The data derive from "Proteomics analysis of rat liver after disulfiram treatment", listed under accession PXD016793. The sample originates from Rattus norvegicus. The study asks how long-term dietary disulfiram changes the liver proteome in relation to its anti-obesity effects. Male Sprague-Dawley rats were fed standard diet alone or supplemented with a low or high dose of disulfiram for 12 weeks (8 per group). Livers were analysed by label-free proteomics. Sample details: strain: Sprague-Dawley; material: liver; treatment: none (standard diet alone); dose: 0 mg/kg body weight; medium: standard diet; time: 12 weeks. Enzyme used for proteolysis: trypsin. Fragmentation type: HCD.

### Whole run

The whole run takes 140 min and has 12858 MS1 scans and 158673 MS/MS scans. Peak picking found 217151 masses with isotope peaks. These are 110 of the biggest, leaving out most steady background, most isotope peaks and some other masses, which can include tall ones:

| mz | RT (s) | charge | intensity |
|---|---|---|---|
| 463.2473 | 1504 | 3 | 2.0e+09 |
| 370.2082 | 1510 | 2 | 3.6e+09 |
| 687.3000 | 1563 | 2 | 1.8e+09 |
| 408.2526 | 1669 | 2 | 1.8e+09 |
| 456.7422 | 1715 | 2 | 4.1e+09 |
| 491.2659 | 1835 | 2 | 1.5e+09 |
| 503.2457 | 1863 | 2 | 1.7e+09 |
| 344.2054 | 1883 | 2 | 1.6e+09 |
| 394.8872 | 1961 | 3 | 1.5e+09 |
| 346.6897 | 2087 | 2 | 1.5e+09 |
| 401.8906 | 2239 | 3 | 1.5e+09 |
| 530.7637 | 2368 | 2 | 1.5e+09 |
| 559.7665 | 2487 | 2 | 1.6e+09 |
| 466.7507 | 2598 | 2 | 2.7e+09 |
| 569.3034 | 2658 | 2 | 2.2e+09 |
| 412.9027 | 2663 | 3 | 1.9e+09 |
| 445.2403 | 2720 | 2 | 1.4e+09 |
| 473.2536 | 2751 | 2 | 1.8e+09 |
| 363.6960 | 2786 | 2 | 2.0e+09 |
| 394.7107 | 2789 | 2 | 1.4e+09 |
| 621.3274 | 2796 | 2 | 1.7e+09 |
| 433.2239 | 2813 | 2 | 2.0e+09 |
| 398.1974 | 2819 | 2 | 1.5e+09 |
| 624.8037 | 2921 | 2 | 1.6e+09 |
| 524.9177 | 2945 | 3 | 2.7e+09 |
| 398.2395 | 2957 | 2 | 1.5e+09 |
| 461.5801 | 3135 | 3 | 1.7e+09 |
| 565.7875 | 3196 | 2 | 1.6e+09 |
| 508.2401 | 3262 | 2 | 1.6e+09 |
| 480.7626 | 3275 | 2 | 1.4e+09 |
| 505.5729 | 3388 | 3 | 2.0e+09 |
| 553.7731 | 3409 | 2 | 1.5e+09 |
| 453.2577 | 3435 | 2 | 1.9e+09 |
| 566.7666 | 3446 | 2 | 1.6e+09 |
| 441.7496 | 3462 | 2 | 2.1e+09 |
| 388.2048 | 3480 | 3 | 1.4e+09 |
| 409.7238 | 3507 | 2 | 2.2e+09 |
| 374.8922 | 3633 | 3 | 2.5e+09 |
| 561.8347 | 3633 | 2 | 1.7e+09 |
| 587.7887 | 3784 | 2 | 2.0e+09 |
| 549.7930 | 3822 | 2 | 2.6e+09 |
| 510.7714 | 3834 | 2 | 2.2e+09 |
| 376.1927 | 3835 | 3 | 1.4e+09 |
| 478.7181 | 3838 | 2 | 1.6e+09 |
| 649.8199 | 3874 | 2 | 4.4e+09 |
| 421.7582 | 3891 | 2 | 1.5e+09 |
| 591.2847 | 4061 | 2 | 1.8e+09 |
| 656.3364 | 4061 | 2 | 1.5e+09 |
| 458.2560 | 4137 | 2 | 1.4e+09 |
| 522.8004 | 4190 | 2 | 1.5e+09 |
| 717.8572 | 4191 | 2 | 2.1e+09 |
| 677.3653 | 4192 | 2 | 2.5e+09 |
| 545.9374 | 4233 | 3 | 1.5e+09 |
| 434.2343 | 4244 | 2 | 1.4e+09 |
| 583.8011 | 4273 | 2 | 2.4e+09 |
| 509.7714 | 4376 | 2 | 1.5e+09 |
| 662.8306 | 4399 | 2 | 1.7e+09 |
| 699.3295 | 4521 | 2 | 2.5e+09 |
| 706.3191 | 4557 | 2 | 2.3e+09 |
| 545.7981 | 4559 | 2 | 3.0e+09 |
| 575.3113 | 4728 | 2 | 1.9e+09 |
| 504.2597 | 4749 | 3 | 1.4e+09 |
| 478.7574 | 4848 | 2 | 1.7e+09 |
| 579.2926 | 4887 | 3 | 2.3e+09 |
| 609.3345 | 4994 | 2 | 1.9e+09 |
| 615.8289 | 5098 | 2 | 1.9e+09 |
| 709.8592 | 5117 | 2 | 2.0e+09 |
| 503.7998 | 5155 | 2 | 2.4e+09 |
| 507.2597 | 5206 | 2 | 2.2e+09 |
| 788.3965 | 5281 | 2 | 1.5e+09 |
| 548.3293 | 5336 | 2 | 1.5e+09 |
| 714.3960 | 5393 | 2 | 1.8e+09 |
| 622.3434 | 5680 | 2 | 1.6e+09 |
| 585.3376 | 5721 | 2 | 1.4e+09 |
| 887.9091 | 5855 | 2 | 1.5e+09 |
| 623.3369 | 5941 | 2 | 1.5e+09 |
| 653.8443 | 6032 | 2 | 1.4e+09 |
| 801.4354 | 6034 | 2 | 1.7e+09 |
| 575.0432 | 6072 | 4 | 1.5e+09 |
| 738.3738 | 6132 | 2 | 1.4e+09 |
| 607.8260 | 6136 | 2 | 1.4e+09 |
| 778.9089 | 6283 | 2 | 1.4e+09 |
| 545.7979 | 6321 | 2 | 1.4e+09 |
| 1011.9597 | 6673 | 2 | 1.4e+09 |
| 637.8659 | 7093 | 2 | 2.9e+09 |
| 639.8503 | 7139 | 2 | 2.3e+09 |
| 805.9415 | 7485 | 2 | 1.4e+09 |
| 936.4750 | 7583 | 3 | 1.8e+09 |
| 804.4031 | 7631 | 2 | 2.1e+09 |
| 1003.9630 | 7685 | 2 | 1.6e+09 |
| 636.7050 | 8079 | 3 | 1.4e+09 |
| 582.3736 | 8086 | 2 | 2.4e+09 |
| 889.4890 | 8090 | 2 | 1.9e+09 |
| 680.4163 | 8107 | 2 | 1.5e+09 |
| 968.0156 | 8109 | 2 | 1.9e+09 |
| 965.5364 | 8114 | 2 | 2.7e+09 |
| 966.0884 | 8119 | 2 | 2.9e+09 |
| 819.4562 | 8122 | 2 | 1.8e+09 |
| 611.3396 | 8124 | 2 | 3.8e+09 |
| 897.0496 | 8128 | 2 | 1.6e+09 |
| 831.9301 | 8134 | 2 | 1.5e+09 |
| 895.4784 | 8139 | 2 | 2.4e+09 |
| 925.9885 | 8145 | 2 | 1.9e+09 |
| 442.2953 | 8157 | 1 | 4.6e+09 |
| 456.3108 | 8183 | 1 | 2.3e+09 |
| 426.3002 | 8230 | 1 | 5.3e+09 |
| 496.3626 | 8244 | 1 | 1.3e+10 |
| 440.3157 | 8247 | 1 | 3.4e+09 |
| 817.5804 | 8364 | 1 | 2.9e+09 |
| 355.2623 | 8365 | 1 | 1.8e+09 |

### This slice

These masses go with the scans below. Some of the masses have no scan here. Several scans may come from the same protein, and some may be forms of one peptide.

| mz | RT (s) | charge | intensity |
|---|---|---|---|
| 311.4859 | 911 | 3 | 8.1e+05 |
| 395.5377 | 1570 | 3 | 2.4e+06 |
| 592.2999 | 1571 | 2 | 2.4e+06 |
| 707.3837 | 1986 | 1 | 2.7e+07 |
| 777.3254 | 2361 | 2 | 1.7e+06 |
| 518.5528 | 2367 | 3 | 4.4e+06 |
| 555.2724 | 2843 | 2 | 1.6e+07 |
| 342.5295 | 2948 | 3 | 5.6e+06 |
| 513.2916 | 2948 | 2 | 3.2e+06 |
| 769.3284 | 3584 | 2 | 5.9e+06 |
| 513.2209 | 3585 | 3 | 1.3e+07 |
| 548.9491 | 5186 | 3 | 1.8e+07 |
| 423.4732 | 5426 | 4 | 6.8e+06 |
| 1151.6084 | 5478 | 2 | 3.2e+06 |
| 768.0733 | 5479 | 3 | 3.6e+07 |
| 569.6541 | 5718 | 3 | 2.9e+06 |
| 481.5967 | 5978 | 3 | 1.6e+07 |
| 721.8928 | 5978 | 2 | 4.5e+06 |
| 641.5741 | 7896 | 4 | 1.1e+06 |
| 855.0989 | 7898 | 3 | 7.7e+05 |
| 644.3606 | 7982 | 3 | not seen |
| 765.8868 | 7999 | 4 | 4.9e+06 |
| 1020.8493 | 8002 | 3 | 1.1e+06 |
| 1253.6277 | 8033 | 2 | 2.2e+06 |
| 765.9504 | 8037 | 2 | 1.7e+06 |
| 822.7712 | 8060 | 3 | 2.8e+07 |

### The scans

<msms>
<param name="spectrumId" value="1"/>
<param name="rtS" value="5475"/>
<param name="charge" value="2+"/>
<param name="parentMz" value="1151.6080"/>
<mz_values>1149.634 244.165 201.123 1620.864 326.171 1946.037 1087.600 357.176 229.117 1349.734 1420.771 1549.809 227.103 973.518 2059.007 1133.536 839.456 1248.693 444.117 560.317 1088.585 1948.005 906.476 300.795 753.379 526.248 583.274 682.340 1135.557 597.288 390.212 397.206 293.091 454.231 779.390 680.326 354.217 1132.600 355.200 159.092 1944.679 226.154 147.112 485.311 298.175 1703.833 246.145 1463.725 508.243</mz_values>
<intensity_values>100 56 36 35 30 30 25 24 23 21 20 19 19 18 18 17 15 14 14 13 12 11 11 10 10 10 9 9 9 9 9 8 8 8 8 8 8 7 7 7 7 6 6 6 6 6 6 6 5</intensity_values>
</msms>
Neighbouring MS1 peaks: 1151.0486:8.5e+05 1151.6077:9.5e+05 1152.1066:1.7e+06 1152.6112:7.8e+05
Best match: DIQPEVAEATVPGRPGAELQPK
How sure: secure
Protein: Mitochondrial proton/calcium exchanger protein (Letm1, Q5XIN6)
Annotated peaks: y(1) (147.112); y(2) (244.165); y(4) (485.311); y(8) (839.456); y(11) (1149.634); y(12) (1248.693); y(13) (1349.734); y(14) (1420.771); y(15) (1549.809); y(16) (1620.864); y(19) (1946.037); y(19)^2+ (973.518); b(2) (229.117); b(3) (357.176); b(4) (454.231); b(5) (583.274); b(6) (682.340); b(7) (753.379); b(14) (1463.725); b(20) (2059.007); y(2)-H2O (226.154); y(3)-NH3 (355.200); y(11)-NH3 (1132.600); b(11)-H2O (1135.557); a(2) (201.123); internal PE (227.103); internal TVP (298.175); internal PEV (326.171); internal PEVA (397.206); internal PEVAE (526.248); internal PEVAEA (597.288)

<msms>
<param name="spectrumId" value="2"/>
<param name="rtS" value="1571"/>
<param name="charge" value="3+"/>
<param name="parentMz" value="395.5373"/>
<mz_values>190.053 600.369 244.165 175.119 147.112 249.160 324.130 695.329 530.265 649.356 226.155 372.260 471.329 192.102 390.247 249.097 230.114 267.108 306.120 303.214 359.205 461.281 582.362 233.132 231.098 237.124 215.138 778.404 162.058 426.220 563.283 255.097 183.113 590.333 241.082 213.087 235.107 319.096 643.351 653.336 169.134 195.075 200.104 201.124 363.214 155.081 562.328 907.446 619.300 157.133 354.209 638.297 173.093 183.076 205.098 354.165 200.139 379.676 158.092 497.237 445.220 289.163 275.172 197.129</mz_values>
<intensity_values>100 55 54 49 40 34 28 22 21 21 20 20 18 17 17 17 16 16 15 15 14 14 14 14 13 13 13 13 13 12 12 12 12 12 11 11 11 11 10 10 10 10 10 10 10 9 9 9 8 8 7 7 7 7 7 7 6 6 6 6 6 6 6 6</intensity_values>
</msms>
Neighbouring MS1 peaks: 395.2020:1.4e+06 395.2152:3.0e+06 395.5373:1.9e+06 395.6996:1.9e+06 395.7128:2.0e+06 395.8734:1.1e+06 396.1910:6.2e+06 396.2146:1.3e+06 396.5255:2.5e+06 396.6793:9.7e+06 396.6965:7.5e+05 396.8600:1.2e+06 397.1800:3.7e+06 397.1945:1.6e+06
Best match: YIEESTASKR at M+1
How sure: secure
Protein: Mitochondrial proton/calcium exchanger protein (Letm1, Q5XIN6)
Annotated peaks: y(1) (175.119); y(2) (303.214); y(3) (390.247); y(4) (461.281); y(5) (562.328); y(6) (649.356); y(7) (778.404); y(8) (907.446); y(1)-NH3 (158.092); y(8)-H2O^2+ (445.220); a(2) (249.160)

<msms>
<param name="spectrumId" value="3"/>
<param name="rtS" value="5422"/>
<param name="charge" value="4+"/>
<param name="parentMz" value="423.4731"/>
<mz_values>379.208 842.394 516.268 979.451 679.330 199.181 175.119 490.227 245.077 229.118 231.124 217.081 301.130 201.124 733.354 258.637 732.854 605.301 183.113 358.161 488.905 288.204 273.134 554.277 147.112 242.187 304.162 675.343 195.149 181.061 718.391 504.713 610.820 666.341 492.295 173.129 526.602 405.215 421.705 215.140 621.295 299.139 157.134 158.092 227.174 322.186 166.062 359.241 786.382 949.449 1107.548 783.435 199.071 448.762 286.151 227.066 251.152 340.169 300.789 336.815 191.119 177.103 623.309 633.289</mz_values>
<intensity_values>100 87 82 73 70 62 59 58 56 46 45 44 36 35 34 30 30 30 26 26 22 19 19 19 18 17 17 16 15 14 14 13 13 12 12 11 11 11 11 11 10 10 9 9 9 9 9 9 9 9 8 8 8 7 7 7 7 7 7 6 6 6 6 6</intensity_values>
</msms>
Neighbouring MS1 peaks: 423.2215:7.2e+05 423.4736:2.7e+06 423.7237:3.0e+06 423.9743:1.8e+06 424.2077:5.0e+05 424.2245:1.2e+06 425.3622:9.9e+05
Best match: ILDELKHYYHGFR
How sure: secure
Protein: Mitochondrial proton/calcium exchanger protein (Letm1, Q5XIN6)
Annotated peaks: y(1) (175.119); y(2) (322.186); y(3) (379.208); y(4) (516.268); y(4)^2+ (258.637); y(5) (679.330); y(5)^2+ (340.169); y(6) (842.394); y(6)^2+ (421.705); y(7) (979.451); y(7)^2+ (490.227); y(8) (1107.548); y(8)^2+ (554.277); y(9)^2+ (610.820); y(10)^2+ (675.343); y(11)^2+ (732.854); y(11)^3+ (488.905); y(12)^3+ (526.602); b(2) (227.174); y(1)-NH3 (158.092); y(10)-H2O^2+ (666.341); a(2) (199.181); internal LD-CO (201.124); internal DE-CO (217.081); internal DE-H2O (227.066); internal LD (229.118); internal LK (242.187); internal DE (245.077); internal HY-CO (273.134); internal HY (301.130); internal LDE (358.161); y(11)^2+ 13C (733.354)

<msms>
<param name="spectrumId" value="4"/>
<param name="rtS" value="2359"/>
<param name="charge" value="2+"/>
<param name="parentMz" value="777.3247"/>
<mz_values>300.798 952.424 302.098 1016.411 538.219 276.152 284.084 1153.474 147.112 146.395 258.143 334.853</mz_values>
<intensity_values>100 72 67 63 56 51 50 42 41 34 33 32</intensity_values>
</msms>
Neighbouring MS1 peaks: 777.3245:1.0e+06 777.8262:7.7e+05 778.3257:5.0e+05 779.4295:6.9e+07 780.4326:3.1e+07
Best match: EGDVHSTFEEM[Oxidation]EK
How sure: probable
Protein: 3-oxoacyl-[acyl-carrier-protein] reductase (Cbr4, Q7TS56)
Annotated peaks: y(1) (147.112); y(2) (276.152); y(8) (1016.411); y(9) (1153.474); b(3) (302.098); b(5) (538.219); y(2)-H2O (258.143); y(8)-CH4SO (952.424); b(3)-H2O (284.084)

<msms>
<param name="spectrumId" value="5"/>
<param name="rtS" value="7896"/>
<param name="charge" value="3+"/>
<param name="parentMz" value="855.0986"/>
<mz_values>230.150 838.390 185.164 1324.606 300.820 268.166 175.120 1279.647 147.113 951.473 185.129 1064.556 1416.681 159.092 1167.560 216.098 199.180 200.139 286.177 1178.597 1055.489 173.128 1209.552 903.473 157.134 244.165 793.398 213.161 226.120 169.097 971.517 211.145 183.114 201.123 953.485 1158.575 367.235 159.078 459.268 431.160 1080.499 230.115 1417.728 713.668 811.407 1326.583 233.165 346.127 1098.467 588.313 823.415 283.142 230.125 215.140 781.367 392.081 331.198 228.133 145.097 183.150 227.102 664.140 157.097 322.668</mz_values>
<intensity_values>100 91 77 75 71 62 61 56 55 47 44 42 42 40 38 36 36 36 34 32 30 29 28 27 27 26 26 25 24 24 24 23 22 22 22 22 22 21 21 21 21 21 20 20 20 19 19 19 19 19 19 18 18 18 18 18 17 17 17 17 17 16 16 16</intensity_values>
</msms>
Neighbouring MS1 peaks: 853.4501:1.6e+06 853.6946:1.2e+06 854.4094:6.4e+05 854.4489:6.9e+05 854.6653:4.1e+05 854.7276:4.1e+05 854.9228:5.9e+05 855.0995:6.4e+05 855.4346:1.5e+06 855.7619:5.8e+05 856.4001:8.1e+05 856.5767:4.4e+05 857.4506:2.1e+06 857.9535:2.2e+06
Best match: TKTEDMLSQLHTNLLGTMLTC[Carbamidomethyl]R
How sure: probable
Protein: 3-oxoacyl-[acyl-carrier-protein] reductase (Cbr4, Q7TS56)
Annotated peaks: y(1) (175.120); y(6) (781.367); y(7) (838.390); y(8) (951.473); y(9) (1064.556); y(10) (1178.597); y(11) (1279.647); y(20)^2+ (1167.560); b(2) (230.150); b(3) (331.198); b(3)-H2O^2+ (157.097); internal TED (346.127)

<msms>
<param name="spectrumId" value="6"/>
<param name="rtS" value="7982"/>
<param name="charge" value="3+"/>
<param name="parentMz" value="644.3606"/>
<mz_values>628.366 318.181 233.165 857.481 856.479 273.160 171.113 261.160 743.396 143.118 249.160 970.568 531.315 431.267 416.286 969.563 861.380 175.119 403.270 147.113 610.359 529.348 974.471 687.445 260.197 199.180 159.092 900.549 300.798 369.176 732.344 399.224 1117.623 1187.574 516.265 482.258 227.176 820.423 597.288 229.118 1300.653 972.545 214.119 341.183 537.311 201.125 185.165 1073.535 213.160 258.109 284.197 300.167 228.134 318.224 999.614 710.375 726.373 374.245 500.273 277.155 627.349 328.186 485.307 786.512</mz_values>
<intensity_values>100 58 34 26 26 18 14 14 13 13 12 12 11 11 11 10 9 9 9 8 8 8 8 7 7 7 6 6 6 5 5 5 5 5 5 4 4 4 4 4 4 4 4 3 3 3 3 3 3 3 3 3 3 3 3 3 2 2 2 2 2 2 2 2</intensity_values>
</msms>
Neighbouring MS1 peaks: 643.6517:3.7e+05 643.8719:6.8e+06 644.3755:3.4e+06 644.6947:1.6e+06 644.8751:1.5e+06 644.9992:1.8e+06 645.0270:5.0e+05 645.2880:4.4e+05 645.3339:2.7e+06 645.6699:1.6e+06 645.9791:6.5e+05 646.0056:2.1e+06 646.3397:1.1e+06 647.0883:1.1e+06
Best match: TM[Oxidation]IQQGGSIVNVGSIIGLK
How sure: probable
Protein: 3-oxoacyl-[acyl-carrier-protein] reductase (Cbr4, Q7TS56)
Annotated peaks: y(1) (147.113); y(2) (260.197); y(7) (687.445); y(8) (786.512); y(9) (900.549); y(10) (999.614); b(7) (732.344)
Likely also present: YLQEVINVLETDGHFR, charge 3, m/z 645.00; its peaks: y(1) (175.119); b(2) (277.155); y(4) (516.265); y(7) (861.380); y(8) (974.471); y(9) (1073.535); y(10) (1187.574)

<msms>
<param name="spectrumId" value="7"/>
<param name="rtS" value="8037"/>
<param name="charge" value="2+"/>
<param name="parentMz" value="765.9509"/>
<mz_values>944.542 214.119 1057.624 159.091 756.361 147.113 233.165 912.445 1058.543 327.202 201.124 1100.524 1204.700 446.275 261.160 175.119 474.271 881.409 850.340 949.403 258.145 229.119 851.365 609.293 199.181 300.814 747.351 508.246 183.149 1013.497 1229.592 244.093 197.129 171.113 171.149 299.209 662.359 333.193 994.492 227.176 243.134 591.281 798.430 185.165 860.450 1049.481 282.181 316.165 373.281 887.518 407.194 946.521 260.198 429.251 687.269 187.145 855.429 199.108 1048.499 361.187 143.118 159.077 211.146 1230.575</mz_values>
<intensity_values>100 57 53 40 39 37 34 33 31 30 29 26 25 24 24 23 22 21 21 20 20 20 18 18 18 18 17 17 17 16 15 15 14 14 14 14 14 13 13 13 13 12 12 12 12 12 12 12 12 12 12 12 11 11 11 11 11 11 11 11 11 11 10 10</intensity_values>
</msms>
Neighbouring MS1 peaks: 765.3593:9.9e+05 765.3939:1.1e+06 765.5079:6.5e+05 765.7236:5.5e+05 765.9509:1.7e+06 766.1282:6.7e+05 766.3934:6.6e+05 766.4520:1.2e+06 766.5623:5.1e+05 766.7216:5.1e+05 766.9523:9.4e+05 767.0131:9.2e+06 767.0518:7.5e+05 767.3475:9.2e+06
Best match: GGVLFIGANETVLLK
How sure: secure
Protein: Mannose-6-phosphate isomerase (Mpi, Q68FX1)
Annotated peaks: y(1) (147.113); y(2) (260.198); y(3) (373.281); y(8) (887.518); y(9) (944.542); y(10) (1057.624); y(11) (1204.700); b(3) (214.119); b(4) (327.202); b(5) (474.271); a(4) (299.209); a(5) (446.275)

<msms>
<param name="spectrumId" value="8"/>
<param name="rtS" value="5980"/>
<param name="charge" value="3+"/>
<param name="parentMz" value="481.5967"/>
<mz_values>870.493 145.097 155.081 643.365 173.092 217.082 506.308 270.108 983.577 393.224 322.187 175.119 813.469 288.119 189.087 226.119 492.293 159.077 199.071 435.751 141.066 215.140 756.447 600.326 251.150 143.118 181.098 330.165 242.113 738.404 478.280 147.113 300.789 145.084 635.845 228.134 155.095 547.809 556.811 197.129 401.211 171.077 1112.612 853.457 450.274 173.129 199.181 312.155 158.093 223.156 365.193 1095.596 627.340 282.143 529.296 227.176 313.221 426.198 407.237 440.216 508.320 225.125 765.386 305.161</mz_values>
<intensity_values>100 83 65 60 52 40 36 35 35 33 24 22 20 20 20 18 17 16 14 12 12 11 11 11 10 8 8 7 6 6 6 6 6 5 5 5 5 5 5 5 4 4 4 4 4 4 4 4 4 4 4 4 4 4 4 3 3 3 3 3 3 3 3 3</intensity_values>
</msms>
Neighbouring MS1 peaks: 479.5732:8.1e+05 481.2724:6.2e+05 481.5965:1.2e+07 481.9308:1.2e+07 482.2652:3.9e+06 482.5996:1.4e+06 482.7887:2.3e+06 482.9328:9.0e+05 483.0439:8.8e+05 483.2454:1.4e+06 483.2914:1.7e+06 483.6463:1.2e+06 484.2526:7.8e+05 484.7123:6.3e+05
Best match: ATASELGGIHLAFR
How sure: secure
Protein: 3-oxoacyl-[acyl-carrier-protein] reductase (Cbr4, Q7TS56)
Annotated peaks: y(1) (175.119); y(2) (322.187); y(3) (393.224); y(4) (506.308); y(5) (643.365); y(6) (756.447); y(7) (813.469); y(7)^2+ (407.237); y(8) (870.493); y(8)^2+ (435.751); y(9) (983.577); y(9)^2+ (492.293); y(10) (1112.612); y(10)^2+ (556.811); y(11)^2+ (600.326); y(12)^2+ (635.845); b(2) (173.092); y(1)-NH3 (158.093); y(2)-NH3 (305.161); y(8)-NH3 (853.457); y(10)-NH3 (1095.596); y(10)-H2O^2+ (547.809); y(12)-NH3^2+ (627.340); b(2)-H2O (155.081); b(3)-H2O (226.119); a(2) (145.097); internal AS-H2O (141.066); internal AS (159.077); internal SE-CO (189.087); internal SE-H2O (199.071); internal SE (217.082); internal IH-CO (223.156); internal LGG (228.134); internal IH (251.150); internal ASE-H2O (270.108); internal ASE (288.119); internal SEL-H2O (312.155); internal SEL (330.165); internal GGIH (365.193)

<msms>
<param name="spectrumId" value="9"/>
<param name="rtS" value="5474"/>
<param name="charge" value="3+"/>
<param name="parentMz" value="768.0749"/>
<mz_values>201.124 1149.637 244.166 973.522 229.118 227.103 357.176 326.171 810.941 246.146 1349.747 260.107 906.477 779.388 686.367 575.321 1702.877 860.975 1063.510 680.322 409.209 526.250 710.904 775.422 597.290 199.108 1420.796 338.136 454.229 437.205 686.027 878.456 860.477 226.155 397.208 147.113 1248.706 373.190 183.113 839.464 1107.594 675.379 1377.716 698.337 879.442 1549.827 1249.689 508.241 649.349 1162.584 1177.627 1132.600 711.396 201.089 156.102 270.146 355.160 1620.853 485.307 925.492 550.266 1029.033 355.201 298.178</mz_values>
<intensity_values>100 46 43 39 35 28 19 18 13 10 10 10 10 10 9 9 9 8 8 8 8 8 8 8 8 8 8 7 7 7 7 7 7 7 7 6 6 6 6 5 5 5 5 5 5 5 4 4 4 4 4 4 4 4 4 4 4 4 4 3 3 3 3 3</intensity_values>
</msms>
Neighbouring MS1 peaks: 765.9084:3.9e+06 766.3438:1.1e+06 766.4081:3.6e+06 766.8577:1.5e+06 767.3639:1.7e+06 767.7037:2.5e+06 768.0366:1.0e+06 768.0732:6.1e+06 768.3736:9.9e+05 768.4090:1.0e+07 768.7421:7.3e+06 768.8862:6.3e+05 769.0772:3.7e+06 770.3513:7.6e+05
The same neutral mass as scan 1, at another charge and at about the same time. The peaks in common include that scan's y(8), y(11), y(12), y(13), y(14), y(15), y(16) and y(19)^2+.
Best match: DIQPEVAEATVPGRPGAELQPK
How sure: secure
Protein: Mitochondrial proton/calcium exchanger protein (Letm1, Q5XIN6)
Annotated peaks: y(1) (147.113); y(2) (244.166); y(4) (485.307); y(8) (839.464); y(11) (1149.637); y(11)^2+ (575.321); y(12) (1248.706); y(13) (1349.747); y(13)^2+ (675.379); y(14) (1420.796); y(14)^2+ (710.904); y(15) (1549.827); y(15)^2+ (775.422); y(16) (1620.853); y(16)^2+ (810.941); y(17)^2+ (860.477); y(19)^2+ (973.522); y(19)^3+ (649.349); b(2) (229.118); b(3) (357.176); b(4) (454.229); y(2)-H2O (226.155); y(3)-NH3 (355.201); y(11)-NH3 (1132.600); y(20)-NH3^2+ (1029.033); b(4)-NH3 (437.205); a(2) (201.124); internal PE-CO (199.108); internal PE (227.103); internal TVP (298.178); internal PEV (326.171); internal QPE (355.160); internal PEVA (397.208); internal PEVAE (526.250); internal PEVAEA (597.290); y(17)^2+ 13C (860.975)

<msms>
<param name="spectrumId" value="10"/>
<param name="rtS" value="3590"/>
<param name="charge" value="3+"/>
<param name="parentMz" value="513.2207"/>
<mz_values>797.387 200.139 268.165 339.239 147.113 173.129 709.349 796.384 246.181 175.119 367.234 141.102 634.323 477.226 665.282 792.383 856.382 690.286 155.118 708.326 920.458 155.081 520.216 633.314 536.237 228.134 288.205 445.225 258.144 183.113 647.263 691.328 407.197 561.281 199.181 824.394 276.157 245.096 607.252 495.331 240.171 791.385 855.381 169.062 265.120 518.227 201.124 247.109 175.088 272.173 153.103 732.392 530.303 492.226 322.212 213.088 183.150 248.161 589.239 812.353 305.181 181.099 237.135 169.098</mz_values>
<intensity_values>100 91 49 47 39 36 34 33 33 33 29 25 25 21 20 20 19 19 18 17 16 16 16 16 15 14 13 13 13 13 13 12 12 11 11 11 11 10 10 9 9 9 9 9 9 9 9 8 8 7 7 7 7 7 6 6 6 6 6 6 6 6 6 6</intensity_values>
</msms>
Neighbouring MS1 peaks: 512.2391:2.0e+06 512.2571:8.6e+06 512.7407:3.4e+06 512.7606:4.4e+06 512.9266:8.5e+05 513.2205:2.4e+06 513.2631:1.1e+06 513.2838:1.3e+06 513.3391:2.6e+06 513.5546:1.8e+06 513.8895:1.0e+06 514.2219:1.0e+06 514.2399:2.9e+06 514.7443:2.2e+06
Best match: EGDVHSTFEEMEK
How sure: secure
Protein: 3-oxoacyl-[acyl-carrier-protein] reductase (Cbr4, Q7TS56)
Annotated peaks: y(1) (147.113); y(2) (276.157); y(3) (407.197); y(4) (536.237); y(5) (665.282); y(6) (812.353); y(2)-H2O (258.144); y(4)-H2O (518.227); y(5)-H2O (647.263); b(2)-H2O (169.062); b(5)-H2O (520.216); b(6)-H2O (607.252)

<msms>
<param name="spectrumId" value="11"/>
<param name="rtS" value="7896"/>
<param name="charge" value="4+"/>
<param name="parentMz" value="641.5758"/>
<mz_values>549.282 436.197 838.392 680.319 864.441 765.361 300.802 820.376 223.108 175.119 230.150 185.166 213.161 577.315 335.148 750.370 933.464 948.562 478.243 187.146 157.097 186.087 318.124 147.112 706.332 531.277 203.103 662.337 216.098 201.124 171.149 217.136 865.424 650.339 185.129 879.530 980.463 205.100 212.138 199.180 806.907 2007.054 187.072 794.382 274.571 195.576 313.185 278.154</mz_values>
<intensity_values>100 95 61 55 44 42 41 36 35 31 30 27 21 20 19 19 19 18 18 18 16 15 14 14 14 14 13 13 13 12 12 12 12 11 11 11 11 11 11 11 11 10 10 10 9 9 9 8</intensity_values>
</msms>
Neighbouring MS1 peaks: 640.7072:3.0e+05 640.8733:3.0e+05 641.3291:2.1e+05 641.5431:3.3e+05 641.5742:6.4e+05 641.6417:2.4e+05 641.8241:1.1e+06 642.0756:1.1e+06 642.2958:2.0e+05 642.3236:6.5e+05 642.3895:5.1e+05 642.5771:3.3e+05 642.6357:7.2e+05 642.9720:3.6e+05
The same neutral mass as scan 5, in a different charge state and at about the same time. The peaks in common include scan 5's b(2), y(1) and y(7).
Best match: TKTEDMLSQLHTNLLGTMLTC[Carbamidomethyl]R
How sure: probable
Protein: 3-oxoacyl-[acyl-carrier-protein] reductase (Cbr4, Q7TS56)
Annotated peaks: y(1) (175.119); y(2) (335.148); y(3) (436.197); y(4) (549.282); y(5) (680.319); y(7) (838.392); b(2) (230.150); b(13)^2+ (750.370); b(14)^2+ (806.907); y(2)-NH3 (318.124); y(4)-H2O (531.277); y(7)-H2O (820.376); y(8)-H2O (933.464); y(15)-NH3^2+ (864.441); b(2)-H2O (212.138); b(3)-H2O (313.185); b(3)-H2O^2+ (157.097); internal LS (201.124); internal SQ (216.098)

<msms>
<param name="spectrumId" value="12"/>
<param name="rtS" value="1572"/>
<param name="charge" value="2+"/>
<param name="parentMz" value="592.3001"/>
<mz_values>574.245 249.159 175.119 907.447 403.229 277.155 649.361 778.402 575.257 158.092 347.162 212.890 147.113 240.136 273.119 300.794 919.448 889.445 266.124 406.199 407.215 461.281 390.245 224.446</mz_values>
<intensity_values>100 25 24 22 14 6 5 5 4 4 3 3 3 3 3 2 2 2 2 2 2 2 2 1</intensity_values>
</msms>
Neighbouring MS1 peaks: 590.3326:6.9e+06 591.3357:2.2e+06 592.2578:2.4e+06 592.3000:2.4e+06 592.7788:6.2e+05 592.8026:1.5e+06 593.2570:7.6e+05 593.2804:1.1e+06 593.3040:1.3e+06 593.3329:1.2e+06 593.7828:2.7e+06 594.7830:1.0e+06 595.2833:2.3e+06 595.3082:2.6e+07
Best match: YIEESTASKR
How sure: secure
Protein: Mitochondrial proton/calcium exchanger protein (Letm1, Q5XIN6)
Annotated peaks: y(1) (175.119); y(3) (390.245); y(4) (461.281); y(6) (649.361); y(7) (778.402); y(8) (907.447); b(2) (277.155); b(3) (406.199); y(1)-NH3 (158.092); y(8)-H2O (889.445); a(2) (249.159)

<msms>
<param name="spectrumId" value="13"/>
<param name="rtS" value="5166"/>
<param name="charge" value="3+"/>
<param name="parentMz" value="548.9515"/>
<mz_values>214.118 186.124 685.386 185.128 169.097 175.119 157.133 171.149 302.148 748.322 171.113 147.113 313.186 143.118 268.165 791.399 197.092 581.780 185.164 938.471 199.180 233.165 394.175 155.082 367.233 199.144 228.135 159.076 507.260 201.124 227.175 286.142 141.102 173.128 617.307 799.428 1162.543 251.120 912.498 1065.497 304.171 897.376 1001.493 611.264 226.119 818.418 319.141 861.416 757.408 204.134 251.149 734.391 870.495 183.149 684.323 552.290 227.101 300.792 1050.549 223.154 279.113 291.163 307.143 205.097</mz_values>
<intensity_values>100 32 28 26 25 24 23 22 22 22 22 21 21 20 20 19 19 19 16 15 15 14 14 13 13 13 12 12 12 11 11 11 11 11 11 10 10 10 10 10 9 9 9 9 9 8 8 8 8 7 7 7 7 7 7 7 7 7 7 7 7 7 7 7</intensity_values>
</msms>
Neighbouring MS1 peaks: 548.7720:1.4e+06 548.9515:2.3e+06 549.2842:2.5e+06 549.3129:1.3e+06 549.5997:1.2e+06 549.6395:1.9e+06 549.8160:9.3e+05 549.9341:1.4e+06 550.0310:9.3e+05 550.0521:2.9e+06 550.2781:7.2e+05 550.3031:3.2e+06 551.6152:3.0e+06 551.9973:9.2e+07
Best match: VNVVAPGFIHTDM[Oxidation]TK
How sure: secure
Protein: 3-oxoacyl-[acyl-carrier-protein] reductase (Cbr4, Q7TS56)
Annotated peaks: y(1) (147.113); y(5) (611.264); y(6) (748.322); y(7) (861.416); y(9) (1065.497); y(10) (1162.543); y(10)^2+ (581.780); y(11)^2+ (617.307); b(2) (214.118); b(3) (313.186); b(2)-NH3 (197.092); a(2) (186.124); internal APG (226.119); internal VAP (268.165); internal PGF (302.148); internal VVAP (367.233); internal PGFIH (552.290)

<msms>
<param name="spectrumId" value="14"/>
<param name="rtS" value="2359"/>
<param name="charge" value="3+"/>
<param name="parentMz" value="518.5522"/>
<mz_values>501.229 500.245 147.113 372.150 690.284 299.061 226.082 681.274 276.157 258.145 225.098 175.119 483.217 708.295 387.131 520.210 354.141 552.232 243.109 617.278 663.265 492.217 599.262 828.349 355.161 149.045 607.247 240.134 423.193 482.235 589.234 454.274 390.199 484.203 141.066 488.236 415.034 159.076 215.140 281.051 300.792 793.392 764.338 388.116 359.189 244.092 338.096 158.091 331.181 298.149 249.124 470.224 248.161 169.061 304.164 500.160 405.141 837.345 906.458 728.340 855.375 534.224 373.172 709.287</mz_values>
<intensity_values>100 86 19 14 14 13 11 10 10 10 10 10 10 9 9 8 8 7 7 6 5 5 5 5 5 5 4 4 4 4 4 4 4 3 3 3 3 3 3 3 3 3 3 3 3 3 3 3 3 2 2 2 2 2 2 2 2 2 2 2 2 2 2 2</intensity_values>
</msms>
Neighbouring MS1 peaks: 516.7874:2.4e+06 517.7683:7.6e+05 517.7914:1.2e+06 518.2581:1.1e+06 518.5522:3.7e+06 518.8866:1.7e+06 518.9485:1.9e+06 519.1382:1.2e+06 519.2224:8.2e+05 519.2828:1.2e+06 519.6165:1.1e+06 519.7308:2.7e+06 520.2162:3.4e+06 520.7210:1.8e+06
Against scan 10, the neutral mass is about 15.99 Da heavier. Recurring here: that scan's y(1) and y(2). Shifted by that mass: that scan's y(3) to 423.193, y(4) to 552.232, y(5) to 681.274, y(6) to 828.349.
Best match: EGDVHSTFEEM[Oxidation]EK
How sure: secure
Protein: 3-oxoacyl-[acyl-carrier-protein] reductase (Cbr4, Q7TS56)
Annotated peaks: y(1) (147.113); y(2) (276.157); y(3) (423.193); y(4) (552.232); y(5) (681.274); y(6) (828.349); y(2)-H2O (258.145); y(4)-CH4SO (488.236); y(4)-H2O (534.224); y(5)-CH4SO (617.278); y(5)-H2O (663.265); b(2)-H2O (169.061); b(5)-H2O (520.210); b(6)-H2O (607.247); b(7)-H2O (708.295); b(8)-H2O (855.375); a(2) (159.076)

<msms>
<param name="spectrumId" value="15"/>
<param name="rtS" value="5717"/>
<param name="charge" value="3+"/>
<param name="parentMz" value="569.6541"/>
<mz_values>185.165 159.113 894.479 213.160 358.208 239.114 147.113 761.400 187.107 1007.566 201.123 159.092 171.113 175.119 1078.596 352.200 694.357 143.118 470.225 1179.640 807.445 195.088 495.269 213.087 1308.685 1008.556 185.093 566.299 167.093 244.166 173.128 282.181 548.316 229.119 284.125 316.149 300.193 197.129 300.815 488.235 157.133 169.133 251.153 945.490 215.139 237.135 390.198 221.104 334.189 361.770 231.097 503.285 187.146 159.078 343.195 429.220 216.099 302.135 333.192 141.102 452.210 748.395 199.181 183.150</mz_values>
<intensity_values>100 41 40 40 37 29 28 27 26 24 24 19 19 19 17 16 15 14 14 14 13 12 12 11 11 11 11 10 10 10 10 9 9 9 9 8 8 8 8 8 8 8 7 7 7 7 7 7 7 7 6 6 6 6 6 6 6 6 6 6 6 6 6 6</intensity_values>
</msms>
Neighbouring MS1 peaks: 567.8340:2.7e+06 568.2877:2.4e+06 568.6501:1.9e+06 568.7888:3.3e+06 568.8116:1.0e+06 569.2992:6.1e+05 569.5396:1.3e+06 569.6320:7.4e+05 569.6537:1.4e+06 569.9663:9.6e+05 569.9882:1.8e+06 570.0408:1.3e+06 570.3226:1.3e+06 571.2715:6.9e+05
Best match: VLSVETALSIQAHPNK
How sure: secure
Protein: Mannose-6-phosphate isomerase (Mpi, Q68FX1)
Annotated peaks: y(1) (147.113); y(3) (358.208); y(4) (495.269); y(5) (566.299); y(6) (694.357); y(7) (807.445); y(8) (894.479); y(9) (1007.566); y(10) (1078.596); y(11) (1179.640); y(12) (1308.685); b(2) (213.160); b(3) (300.193); b(3)-H2O (282.181); a(2) (185.165); internal SV-CO (159.113); internal LS-CO (173.128); internal SV (187.107); internal LS (201.123); internal ET-H2O (213.087); internal VE (229.119); internal ET (231.097); internal ETA-H2O (284.125); internal ETA (302.135); internal SVE (316.149)

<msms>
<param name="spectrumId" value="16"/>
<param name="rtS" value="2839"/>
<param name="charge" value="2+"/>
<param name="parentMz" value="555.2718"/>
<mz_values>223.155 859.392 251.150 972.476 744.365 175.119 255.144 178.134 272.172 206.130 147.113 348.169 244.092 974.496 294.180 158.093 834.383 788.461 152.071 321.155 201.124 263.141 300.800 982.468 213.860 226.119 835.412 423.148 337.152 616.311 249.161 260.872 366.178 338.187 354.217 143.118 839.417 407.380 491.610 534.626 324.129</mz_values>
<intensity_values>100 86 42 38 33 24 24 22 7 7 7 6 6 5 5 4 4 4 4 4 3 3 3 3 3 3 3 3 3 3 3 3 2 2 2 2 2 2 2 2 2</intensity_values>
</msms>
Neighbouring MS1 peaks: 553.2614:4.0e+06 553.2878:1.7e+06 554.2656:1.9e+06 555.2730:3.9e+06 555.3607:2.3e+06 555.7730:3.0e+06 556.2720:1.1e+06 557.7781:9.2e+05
Best match: none found

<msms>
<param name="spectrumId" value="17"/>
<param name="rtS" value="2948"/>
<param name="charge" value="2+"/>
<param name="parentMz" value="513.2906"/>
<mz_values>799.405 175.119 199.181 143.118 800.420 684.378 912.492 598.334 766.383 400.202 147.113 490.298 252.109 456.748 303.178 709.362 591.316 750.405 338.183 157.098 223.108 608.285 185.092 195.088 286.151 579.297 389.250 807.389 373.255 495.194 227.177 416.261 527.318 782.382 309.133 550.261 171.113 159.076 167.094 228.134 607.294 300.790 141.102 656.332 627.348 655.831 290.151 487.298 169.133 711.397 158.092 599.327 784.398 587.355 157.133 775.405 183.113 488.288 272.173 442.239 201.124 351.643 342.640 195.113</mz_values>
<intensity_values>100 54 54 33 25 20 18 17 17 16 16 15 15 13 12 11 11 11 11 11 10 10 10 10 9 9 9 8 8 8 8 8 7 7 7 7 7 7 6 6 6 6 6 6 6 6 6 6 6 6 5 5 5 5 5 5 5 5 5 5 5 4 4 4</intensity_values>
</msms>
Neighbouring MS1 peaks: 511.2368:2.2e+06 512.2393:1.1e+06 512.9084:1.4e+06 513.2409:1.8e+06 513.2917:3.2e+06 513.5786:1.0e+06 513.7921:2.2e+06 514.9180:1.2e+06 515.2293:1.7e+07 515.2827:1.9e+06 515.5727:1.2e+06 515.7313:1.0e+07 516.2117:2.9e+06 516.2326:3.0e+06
Best match: ILN[Deamidated]GHTLTR
How sure: secure
Protein: Mitochondrial proton/calcium exchanger protein (Letm1, Q5XIN6)
Annotated peaks: y(1) (175.119); y(3) (389.250); y(4) (490.298); y(5) (627.348); y(6) (684.378); y(7) (799.405); y(7)^2+ (400.202); y(8) (912.492); y(8)^2+ (456.748); b(2) (227.177); b(7) (750.405); y(1)-NH3 (158.092); y(7)-NH3 (782.382); a(2) (199.181); internal GH-CO (167.094); internal GH (195.088)

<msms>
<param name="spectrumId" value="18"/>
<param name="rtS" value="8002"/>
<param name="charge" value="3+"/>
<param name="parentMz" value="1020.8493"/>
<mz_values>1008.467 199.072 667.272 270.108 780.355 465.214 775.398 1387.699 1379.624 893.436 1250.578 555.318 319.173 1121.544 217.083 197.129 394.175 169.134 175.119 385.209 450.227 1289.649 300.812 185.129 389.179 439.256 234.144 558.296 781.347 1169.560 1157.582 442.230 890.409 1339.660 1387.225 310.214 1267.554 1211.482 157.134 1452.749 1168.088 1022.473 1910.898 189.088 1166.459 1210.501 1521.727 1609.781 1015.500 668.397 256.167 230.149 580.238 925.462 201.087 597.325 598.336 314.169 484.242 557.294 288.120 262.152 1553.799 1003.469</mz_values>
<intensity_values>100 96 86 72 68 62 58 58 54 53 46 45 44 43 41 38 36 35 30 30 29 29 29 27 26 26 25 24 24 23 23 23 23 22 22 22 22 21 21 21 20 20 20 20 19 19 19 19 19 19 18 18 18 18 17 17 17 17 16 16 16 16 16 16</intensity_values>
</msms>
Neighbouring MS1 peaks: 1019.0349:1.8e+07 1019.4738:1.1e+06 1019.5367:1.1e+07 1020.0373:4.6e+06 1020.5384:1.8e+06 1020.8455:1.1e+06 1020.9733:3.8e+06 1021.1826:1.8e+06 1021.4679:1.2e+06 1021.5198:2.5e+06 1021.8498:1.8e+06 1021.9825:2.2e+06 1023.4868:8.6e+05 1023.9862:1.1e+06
Best match: DTAPVLEGLKGEEITKEEIDILSDAC[Carbamidomethyl]SK
How sure: secure
Protein: Mitochondrial proton/calcium exchanger protein (Letm1, Q5XIN6)
Annotated peaks: y(2) (234.144); y(3) (394.175); y(4) (465.214); y(5) (580.238); y(6) (667.272); y(7) (780.355); y(8) (893.436); y(9) (1008.467); y(10) (1121.544); y(11) (1250.578); y(12) (1379.624); y(21)^2+ (1168.088); y(25)^2+ (1387.225); b(2) (217.083); b(3) (288.120); b(5) (484.242); b(6) (597.325); b(13) (1339.660); b(14) (1452.749); b(15) (1553.799); b(2)-H2O (199.072); b(3)-H2O (270.108); b(24)-H2O^2+ (1289.649); a(2) (189.088); internal PV-CO (169.134); internal PV (197.129); internal TK (230.149); internal PVL (310.214); internal PVLE (439.256)

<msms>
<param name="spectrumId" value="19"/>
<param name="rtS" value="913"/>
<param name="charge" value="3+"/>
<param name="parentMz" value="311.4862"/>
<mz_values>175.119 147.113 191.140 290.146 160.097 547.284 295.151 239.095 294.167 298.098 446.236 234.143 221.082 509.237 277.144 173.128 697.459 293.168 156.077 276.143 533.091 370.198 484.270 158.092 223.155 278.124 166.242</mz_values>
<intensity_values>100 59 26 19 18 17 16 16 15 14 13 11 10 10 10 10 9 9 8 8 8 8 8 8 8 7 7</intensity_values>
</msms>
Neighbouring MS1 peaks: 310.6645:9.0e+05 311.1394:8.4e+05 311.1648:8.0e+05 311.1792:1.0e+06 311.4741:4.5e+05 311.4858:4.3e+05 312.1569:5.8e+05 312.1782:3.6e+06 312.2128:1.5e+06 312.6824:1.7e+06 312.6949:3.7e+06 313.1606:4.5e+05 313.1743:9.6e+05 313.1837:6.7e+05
Best match: unassigned

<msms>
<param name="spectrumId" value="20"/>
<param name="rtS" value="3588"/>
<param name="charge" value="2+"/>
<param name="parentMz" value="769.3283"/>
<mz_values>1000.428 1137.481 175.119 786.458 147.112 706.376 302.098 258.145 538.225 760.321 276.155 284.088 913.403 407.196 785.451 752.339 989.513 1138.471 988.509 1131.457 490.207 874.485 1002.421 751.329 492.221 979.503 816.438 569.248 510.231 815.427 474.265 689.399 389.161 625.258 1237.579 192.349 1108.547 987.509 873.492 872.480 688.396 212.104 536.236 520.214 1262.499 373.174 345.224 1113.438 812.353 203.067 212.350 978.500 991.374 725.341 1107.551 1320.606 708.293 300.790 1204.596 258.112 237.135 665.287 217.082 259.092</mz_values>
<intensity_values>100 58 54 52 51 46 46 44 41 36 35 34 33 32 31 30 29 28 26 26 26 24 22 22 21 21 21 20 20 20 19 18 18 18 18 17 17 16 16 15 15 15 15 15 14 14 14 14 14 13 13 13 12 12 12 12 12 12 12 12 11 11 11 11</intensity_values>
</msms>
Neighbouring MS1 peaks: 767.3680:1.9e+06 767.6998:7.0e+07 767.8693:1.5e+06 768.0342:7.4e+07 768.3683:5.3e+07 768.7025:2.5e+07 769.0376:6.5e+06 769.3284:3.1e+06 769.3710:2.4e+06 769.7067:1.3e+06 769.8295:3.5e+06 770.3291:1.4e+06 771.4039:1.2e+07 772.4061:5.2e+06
The same neutral mass as scan 10, in a different charge state and at about the same time. Shared peaks include scan 10's y(1), y(2), y(3), y(4), y(5) and y(6).
Best match: EGDVHSTFEEMEK
How sure: secure
Protein: 3-oxoacyl-[acyl-carrier-protein] reductase (Cbr4, Q7TS56)
Annotated peaks: y(1) (147.112); y(2) (276.155); y(3) (407.196); y(4) (536.236); y(5) (665.287); y(6) (812.353); y(7) (913.403); y(8) (1000.428); y(9) (1137.481); y(9)^2+ (569.248); b(3) (302.098); b(5) (538.225); b(6) (625.258); b(9) (1002.421); b(10) (1131.457); b(11) (1262.499); y(2)-H2O (258.145); b(3)-H2O (284.088); b(5)-H2O (520.214); b(7)-H2O (708.293); b(10)-H2O (1113.438); a(5) (510.231); precursor-H2O^2+ (760.321); internal VH (237.135); internal EE (259.092)

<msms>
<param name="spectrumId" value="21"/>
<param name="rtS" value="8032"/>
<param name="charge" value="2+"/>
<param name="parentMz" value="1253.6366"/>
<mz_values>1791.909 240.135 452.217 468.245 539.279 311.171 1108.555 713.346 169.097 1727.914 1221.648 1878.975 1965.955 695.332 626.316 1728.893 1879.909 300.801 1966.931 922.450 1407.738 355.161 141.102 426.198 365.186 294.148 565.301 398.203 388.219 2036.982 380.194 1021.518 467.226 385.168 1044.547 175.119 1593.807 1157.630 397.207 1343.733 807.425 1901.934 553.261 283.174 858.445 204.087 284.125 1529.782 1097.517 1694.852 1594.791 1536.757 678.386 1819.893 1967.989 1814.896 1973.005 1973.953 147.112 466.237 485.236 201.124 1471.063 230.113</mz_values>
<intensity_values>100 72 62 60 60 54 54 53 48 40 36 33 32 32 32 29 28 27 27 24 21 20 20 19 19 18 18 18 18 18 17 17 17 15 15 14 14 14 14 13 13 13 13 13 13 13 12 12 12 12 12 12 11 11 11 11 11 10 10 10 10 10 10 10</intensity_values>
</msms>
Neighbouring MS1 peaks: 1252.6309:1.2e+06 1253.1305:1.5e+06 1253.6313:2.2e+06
Best match: LDPAAASSPTGESVISVDELISAM[Oxidation]K at M+2
How sure: secure
Protein: Mitochondrial proton/calcium exchanger protein (Letm1, Q5XIN6)
Annotated peaks: y(1) (147.112); y(2) (294.148); y(3) (365.186); y(4) (452.217); y(5) (565.301); y(6) (678.386); y(7) (807.425); y(8) (922.450); y(9) (1021.518); y(10) (1108.555); y(11) (1221.648); y(13) (1407.738); y(14) (1536.757); y(15) (1593.807); y(16) (1694.852); y(17) (1791.909); y(19) (1965.955); y(20) (2036.982); b(4) (397.207); b(5) (468.245); b(6) (539.279); b(7) (626.316); b(8) (713.346); b(12) (1097.517); y(4)-CH4SO (388.219); y(13)-CH4SO (1343.733); y(17)-CH4SO (1727.914); y(20)-CH4SO (1973.005); b(8)-H2O (695.332); a(2) (201.124); internal PA-CO (141.102); internal PA (169.097); internal AAS (230.113); internal PAA (240.135); internal DPA (284.125); internal PAAA (311.171); internal DPAA (355.161); internal PTGE (385.168); internal PAAAS (398.203); internal PAAASS (485.236)

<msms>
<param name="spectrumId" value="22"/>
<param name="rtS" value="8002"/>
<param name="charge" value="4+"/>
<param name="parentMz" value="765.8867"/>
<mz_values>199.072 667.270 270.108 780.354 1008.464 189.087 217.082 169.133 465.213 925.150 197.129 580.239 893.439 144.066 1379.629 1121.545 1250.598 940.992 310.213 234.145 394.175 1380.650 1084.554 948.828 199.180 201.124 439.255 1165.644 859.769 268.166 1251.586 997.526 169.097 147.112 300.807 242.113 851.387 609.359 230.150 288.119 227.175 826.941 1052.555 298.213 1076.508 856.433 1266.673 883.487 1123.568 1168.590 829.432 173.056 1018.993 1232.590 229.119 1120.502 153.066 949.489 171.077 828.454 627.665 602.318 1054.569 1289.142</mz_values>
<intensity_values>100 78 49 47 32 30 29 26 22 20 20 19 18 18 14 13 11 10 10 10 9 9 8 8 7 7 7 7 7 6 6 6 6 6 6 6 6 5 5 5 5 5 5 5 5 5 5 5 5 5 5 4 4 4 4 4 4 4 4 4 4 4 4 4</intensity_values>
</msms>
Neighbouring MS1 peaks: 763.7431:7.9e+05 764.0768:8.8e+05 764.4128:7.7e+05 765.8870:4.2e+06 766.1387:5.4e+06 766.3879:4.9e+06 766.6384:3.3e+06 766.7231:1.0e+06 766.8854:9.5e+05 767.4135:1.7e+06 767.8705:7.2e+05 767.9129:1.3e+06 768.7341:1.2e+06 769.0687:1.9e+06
The same neutral mass as scan 18, in a different charge state and at about the same time. Shared peaks include that scan's y(5), y(6), y(7), y(8), y(9), y(10), y(11) and y(12).
Best match: DTAPVLEGLKGEEITKEEIDILSDAC[Carbamidomethyl]SK
How sure: secure
Protein: Mitochondrial proton/calcium exchanger protein (Letm1, Q5XIN6)
Annotated peaks: y(1) (147.112); y(2) (234.145); y(3) (394.175); y(4) (465.213); y(5) (580.239); y(6) (667.270); y(7) (780.354); y(8) (893.439); y(9) (1008.464); y(10) (1121.545); y(11) (1250.598); y(12) (1379.629); y(18)^2+ (1018.993); y(23)^2+ (1289.142); y(23)^3+ (859.769); y(25)^3+ (925.150); y(26)^3+ (948.828); b(2) (217.082); b(3) (288.119); b(20)^2+ (1084.554); b(2)-H2O (199.072); b(3)-H2O (270.108); a(2) (189.087); internal AP (169.097); internal PV-CO (169.133); internal PV (197.129); internal IL-CO (199.180); internal LS (201.124); internal IL (227.175); internal ID (229.119); internal TK (230.150); internal APV (268.166); internal PVL (310.213); internal PVLE (439.255); internal PVLEGL (609.359)

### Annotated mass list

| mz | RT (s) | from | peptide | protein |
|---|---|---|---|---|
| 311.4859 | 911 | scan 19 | unlabelled | - |
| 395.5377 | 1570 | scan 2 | YIEESTASKR at M+1 | Letm1 |
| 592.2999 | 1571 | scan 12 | YIEESTASKR | Letm1 |
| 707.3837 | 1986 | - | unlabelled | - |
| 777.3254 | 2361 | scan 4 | EGDVHSTFEEM[Oxidation]EK | Cbr4 |
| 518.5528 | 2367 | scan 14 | EGDVHSTFEEM[Oxidation]EK | Cbr4 |
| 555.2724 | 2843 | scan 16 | unlabelled | - |
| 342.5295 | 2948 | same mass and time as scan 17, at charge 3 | ILN[Deamidated]GHTLTR | Letm1 |
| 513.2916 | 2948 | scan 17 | ILN[Deamidated]GHTLTR | Letm1 |
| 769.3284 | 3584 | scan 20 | EGDVHSTFEEMEK | Cbr4 |
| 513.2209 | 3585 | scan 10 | EGDVHSTFEEMEK | Cbr4 |
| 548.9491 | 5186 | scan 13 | VNVVAPGFIHTDM[Oxidation]TK | Cbr4 |
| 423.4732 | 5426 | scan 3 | ILDELKHYYHGFR | Letm1 |
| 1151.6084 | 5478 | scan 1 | DIQPEVAEATVPGRPGAELQPK | Letm1 |
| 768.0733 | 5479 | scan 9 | DIQPEVAEATVPGRPGAELQPK | Letm1 |
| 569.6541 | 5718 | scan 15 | VLSVETALSIQAHPNK | Mpi |
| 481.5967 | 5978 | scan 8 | ATASELGGIHLAFR | Cbr4 |
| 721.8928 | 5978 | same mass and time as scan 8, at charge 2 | ATASELGGIHLAFR | Cbr4 |
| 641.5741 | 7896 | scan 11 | TKTEDMLSQLHTNLLGTMLTC[Carbamidomethyl]R | Cbr4 |
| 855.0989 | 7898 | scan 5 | TKTEDMLSQLHTNLLGTMLTC[Carbamidomethyl]R | Cbr4 |
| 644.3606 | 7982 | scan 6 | TM[Oxidation]IQQGGSIVNVGSIIGLK | Cbr4 |
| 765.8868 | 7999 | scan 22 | DTAPVLEGLKGEEITKEEIDILSDAC[Carbamidomethyl]SK | Letm1 |
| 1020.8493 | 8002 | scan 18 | DTAPVLEGLKGEEITKEEIDILSDAC[Carbamidomethyl]SK | Letm1 |
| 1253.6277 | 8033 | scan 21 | LDPAAASSPTGESVISVDELISAM[Oxidation]K at M+2 | Letm1 |
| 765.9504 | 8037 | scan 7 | GGVLFIGANETVLLK | Mpi |
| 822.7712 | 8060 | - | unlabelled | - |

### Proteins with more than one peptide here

- Scans 1, 2, 3, 9, 12, 17, 18, 21 and 22: 6 peptides of Mitochondrial proton/calcium exchanger protein (Letm1, Q5XIN6). These scans cover residues 156-168, 184-192, 492-513, 526-553, 597-606 and 634-658 of its 739 residues.
- Scans 4, 5, 6, 8, 10, 11, 13, 14 and 20: 5 peptides of 3-oxoacyl-[acyl-carrier-protein] reductase (Cbr4, Q7TS56). These scans cover residues 41-54, 60-72, 95-116, 121-139 and 172-186 of its 236 residues.
- Scans 7 and 15: 2 peptides of Mannose-6-phosphate isomerase (Mpi, Q68FX1). These scans cover residues 100-115 and 393-407 of its 423 residues.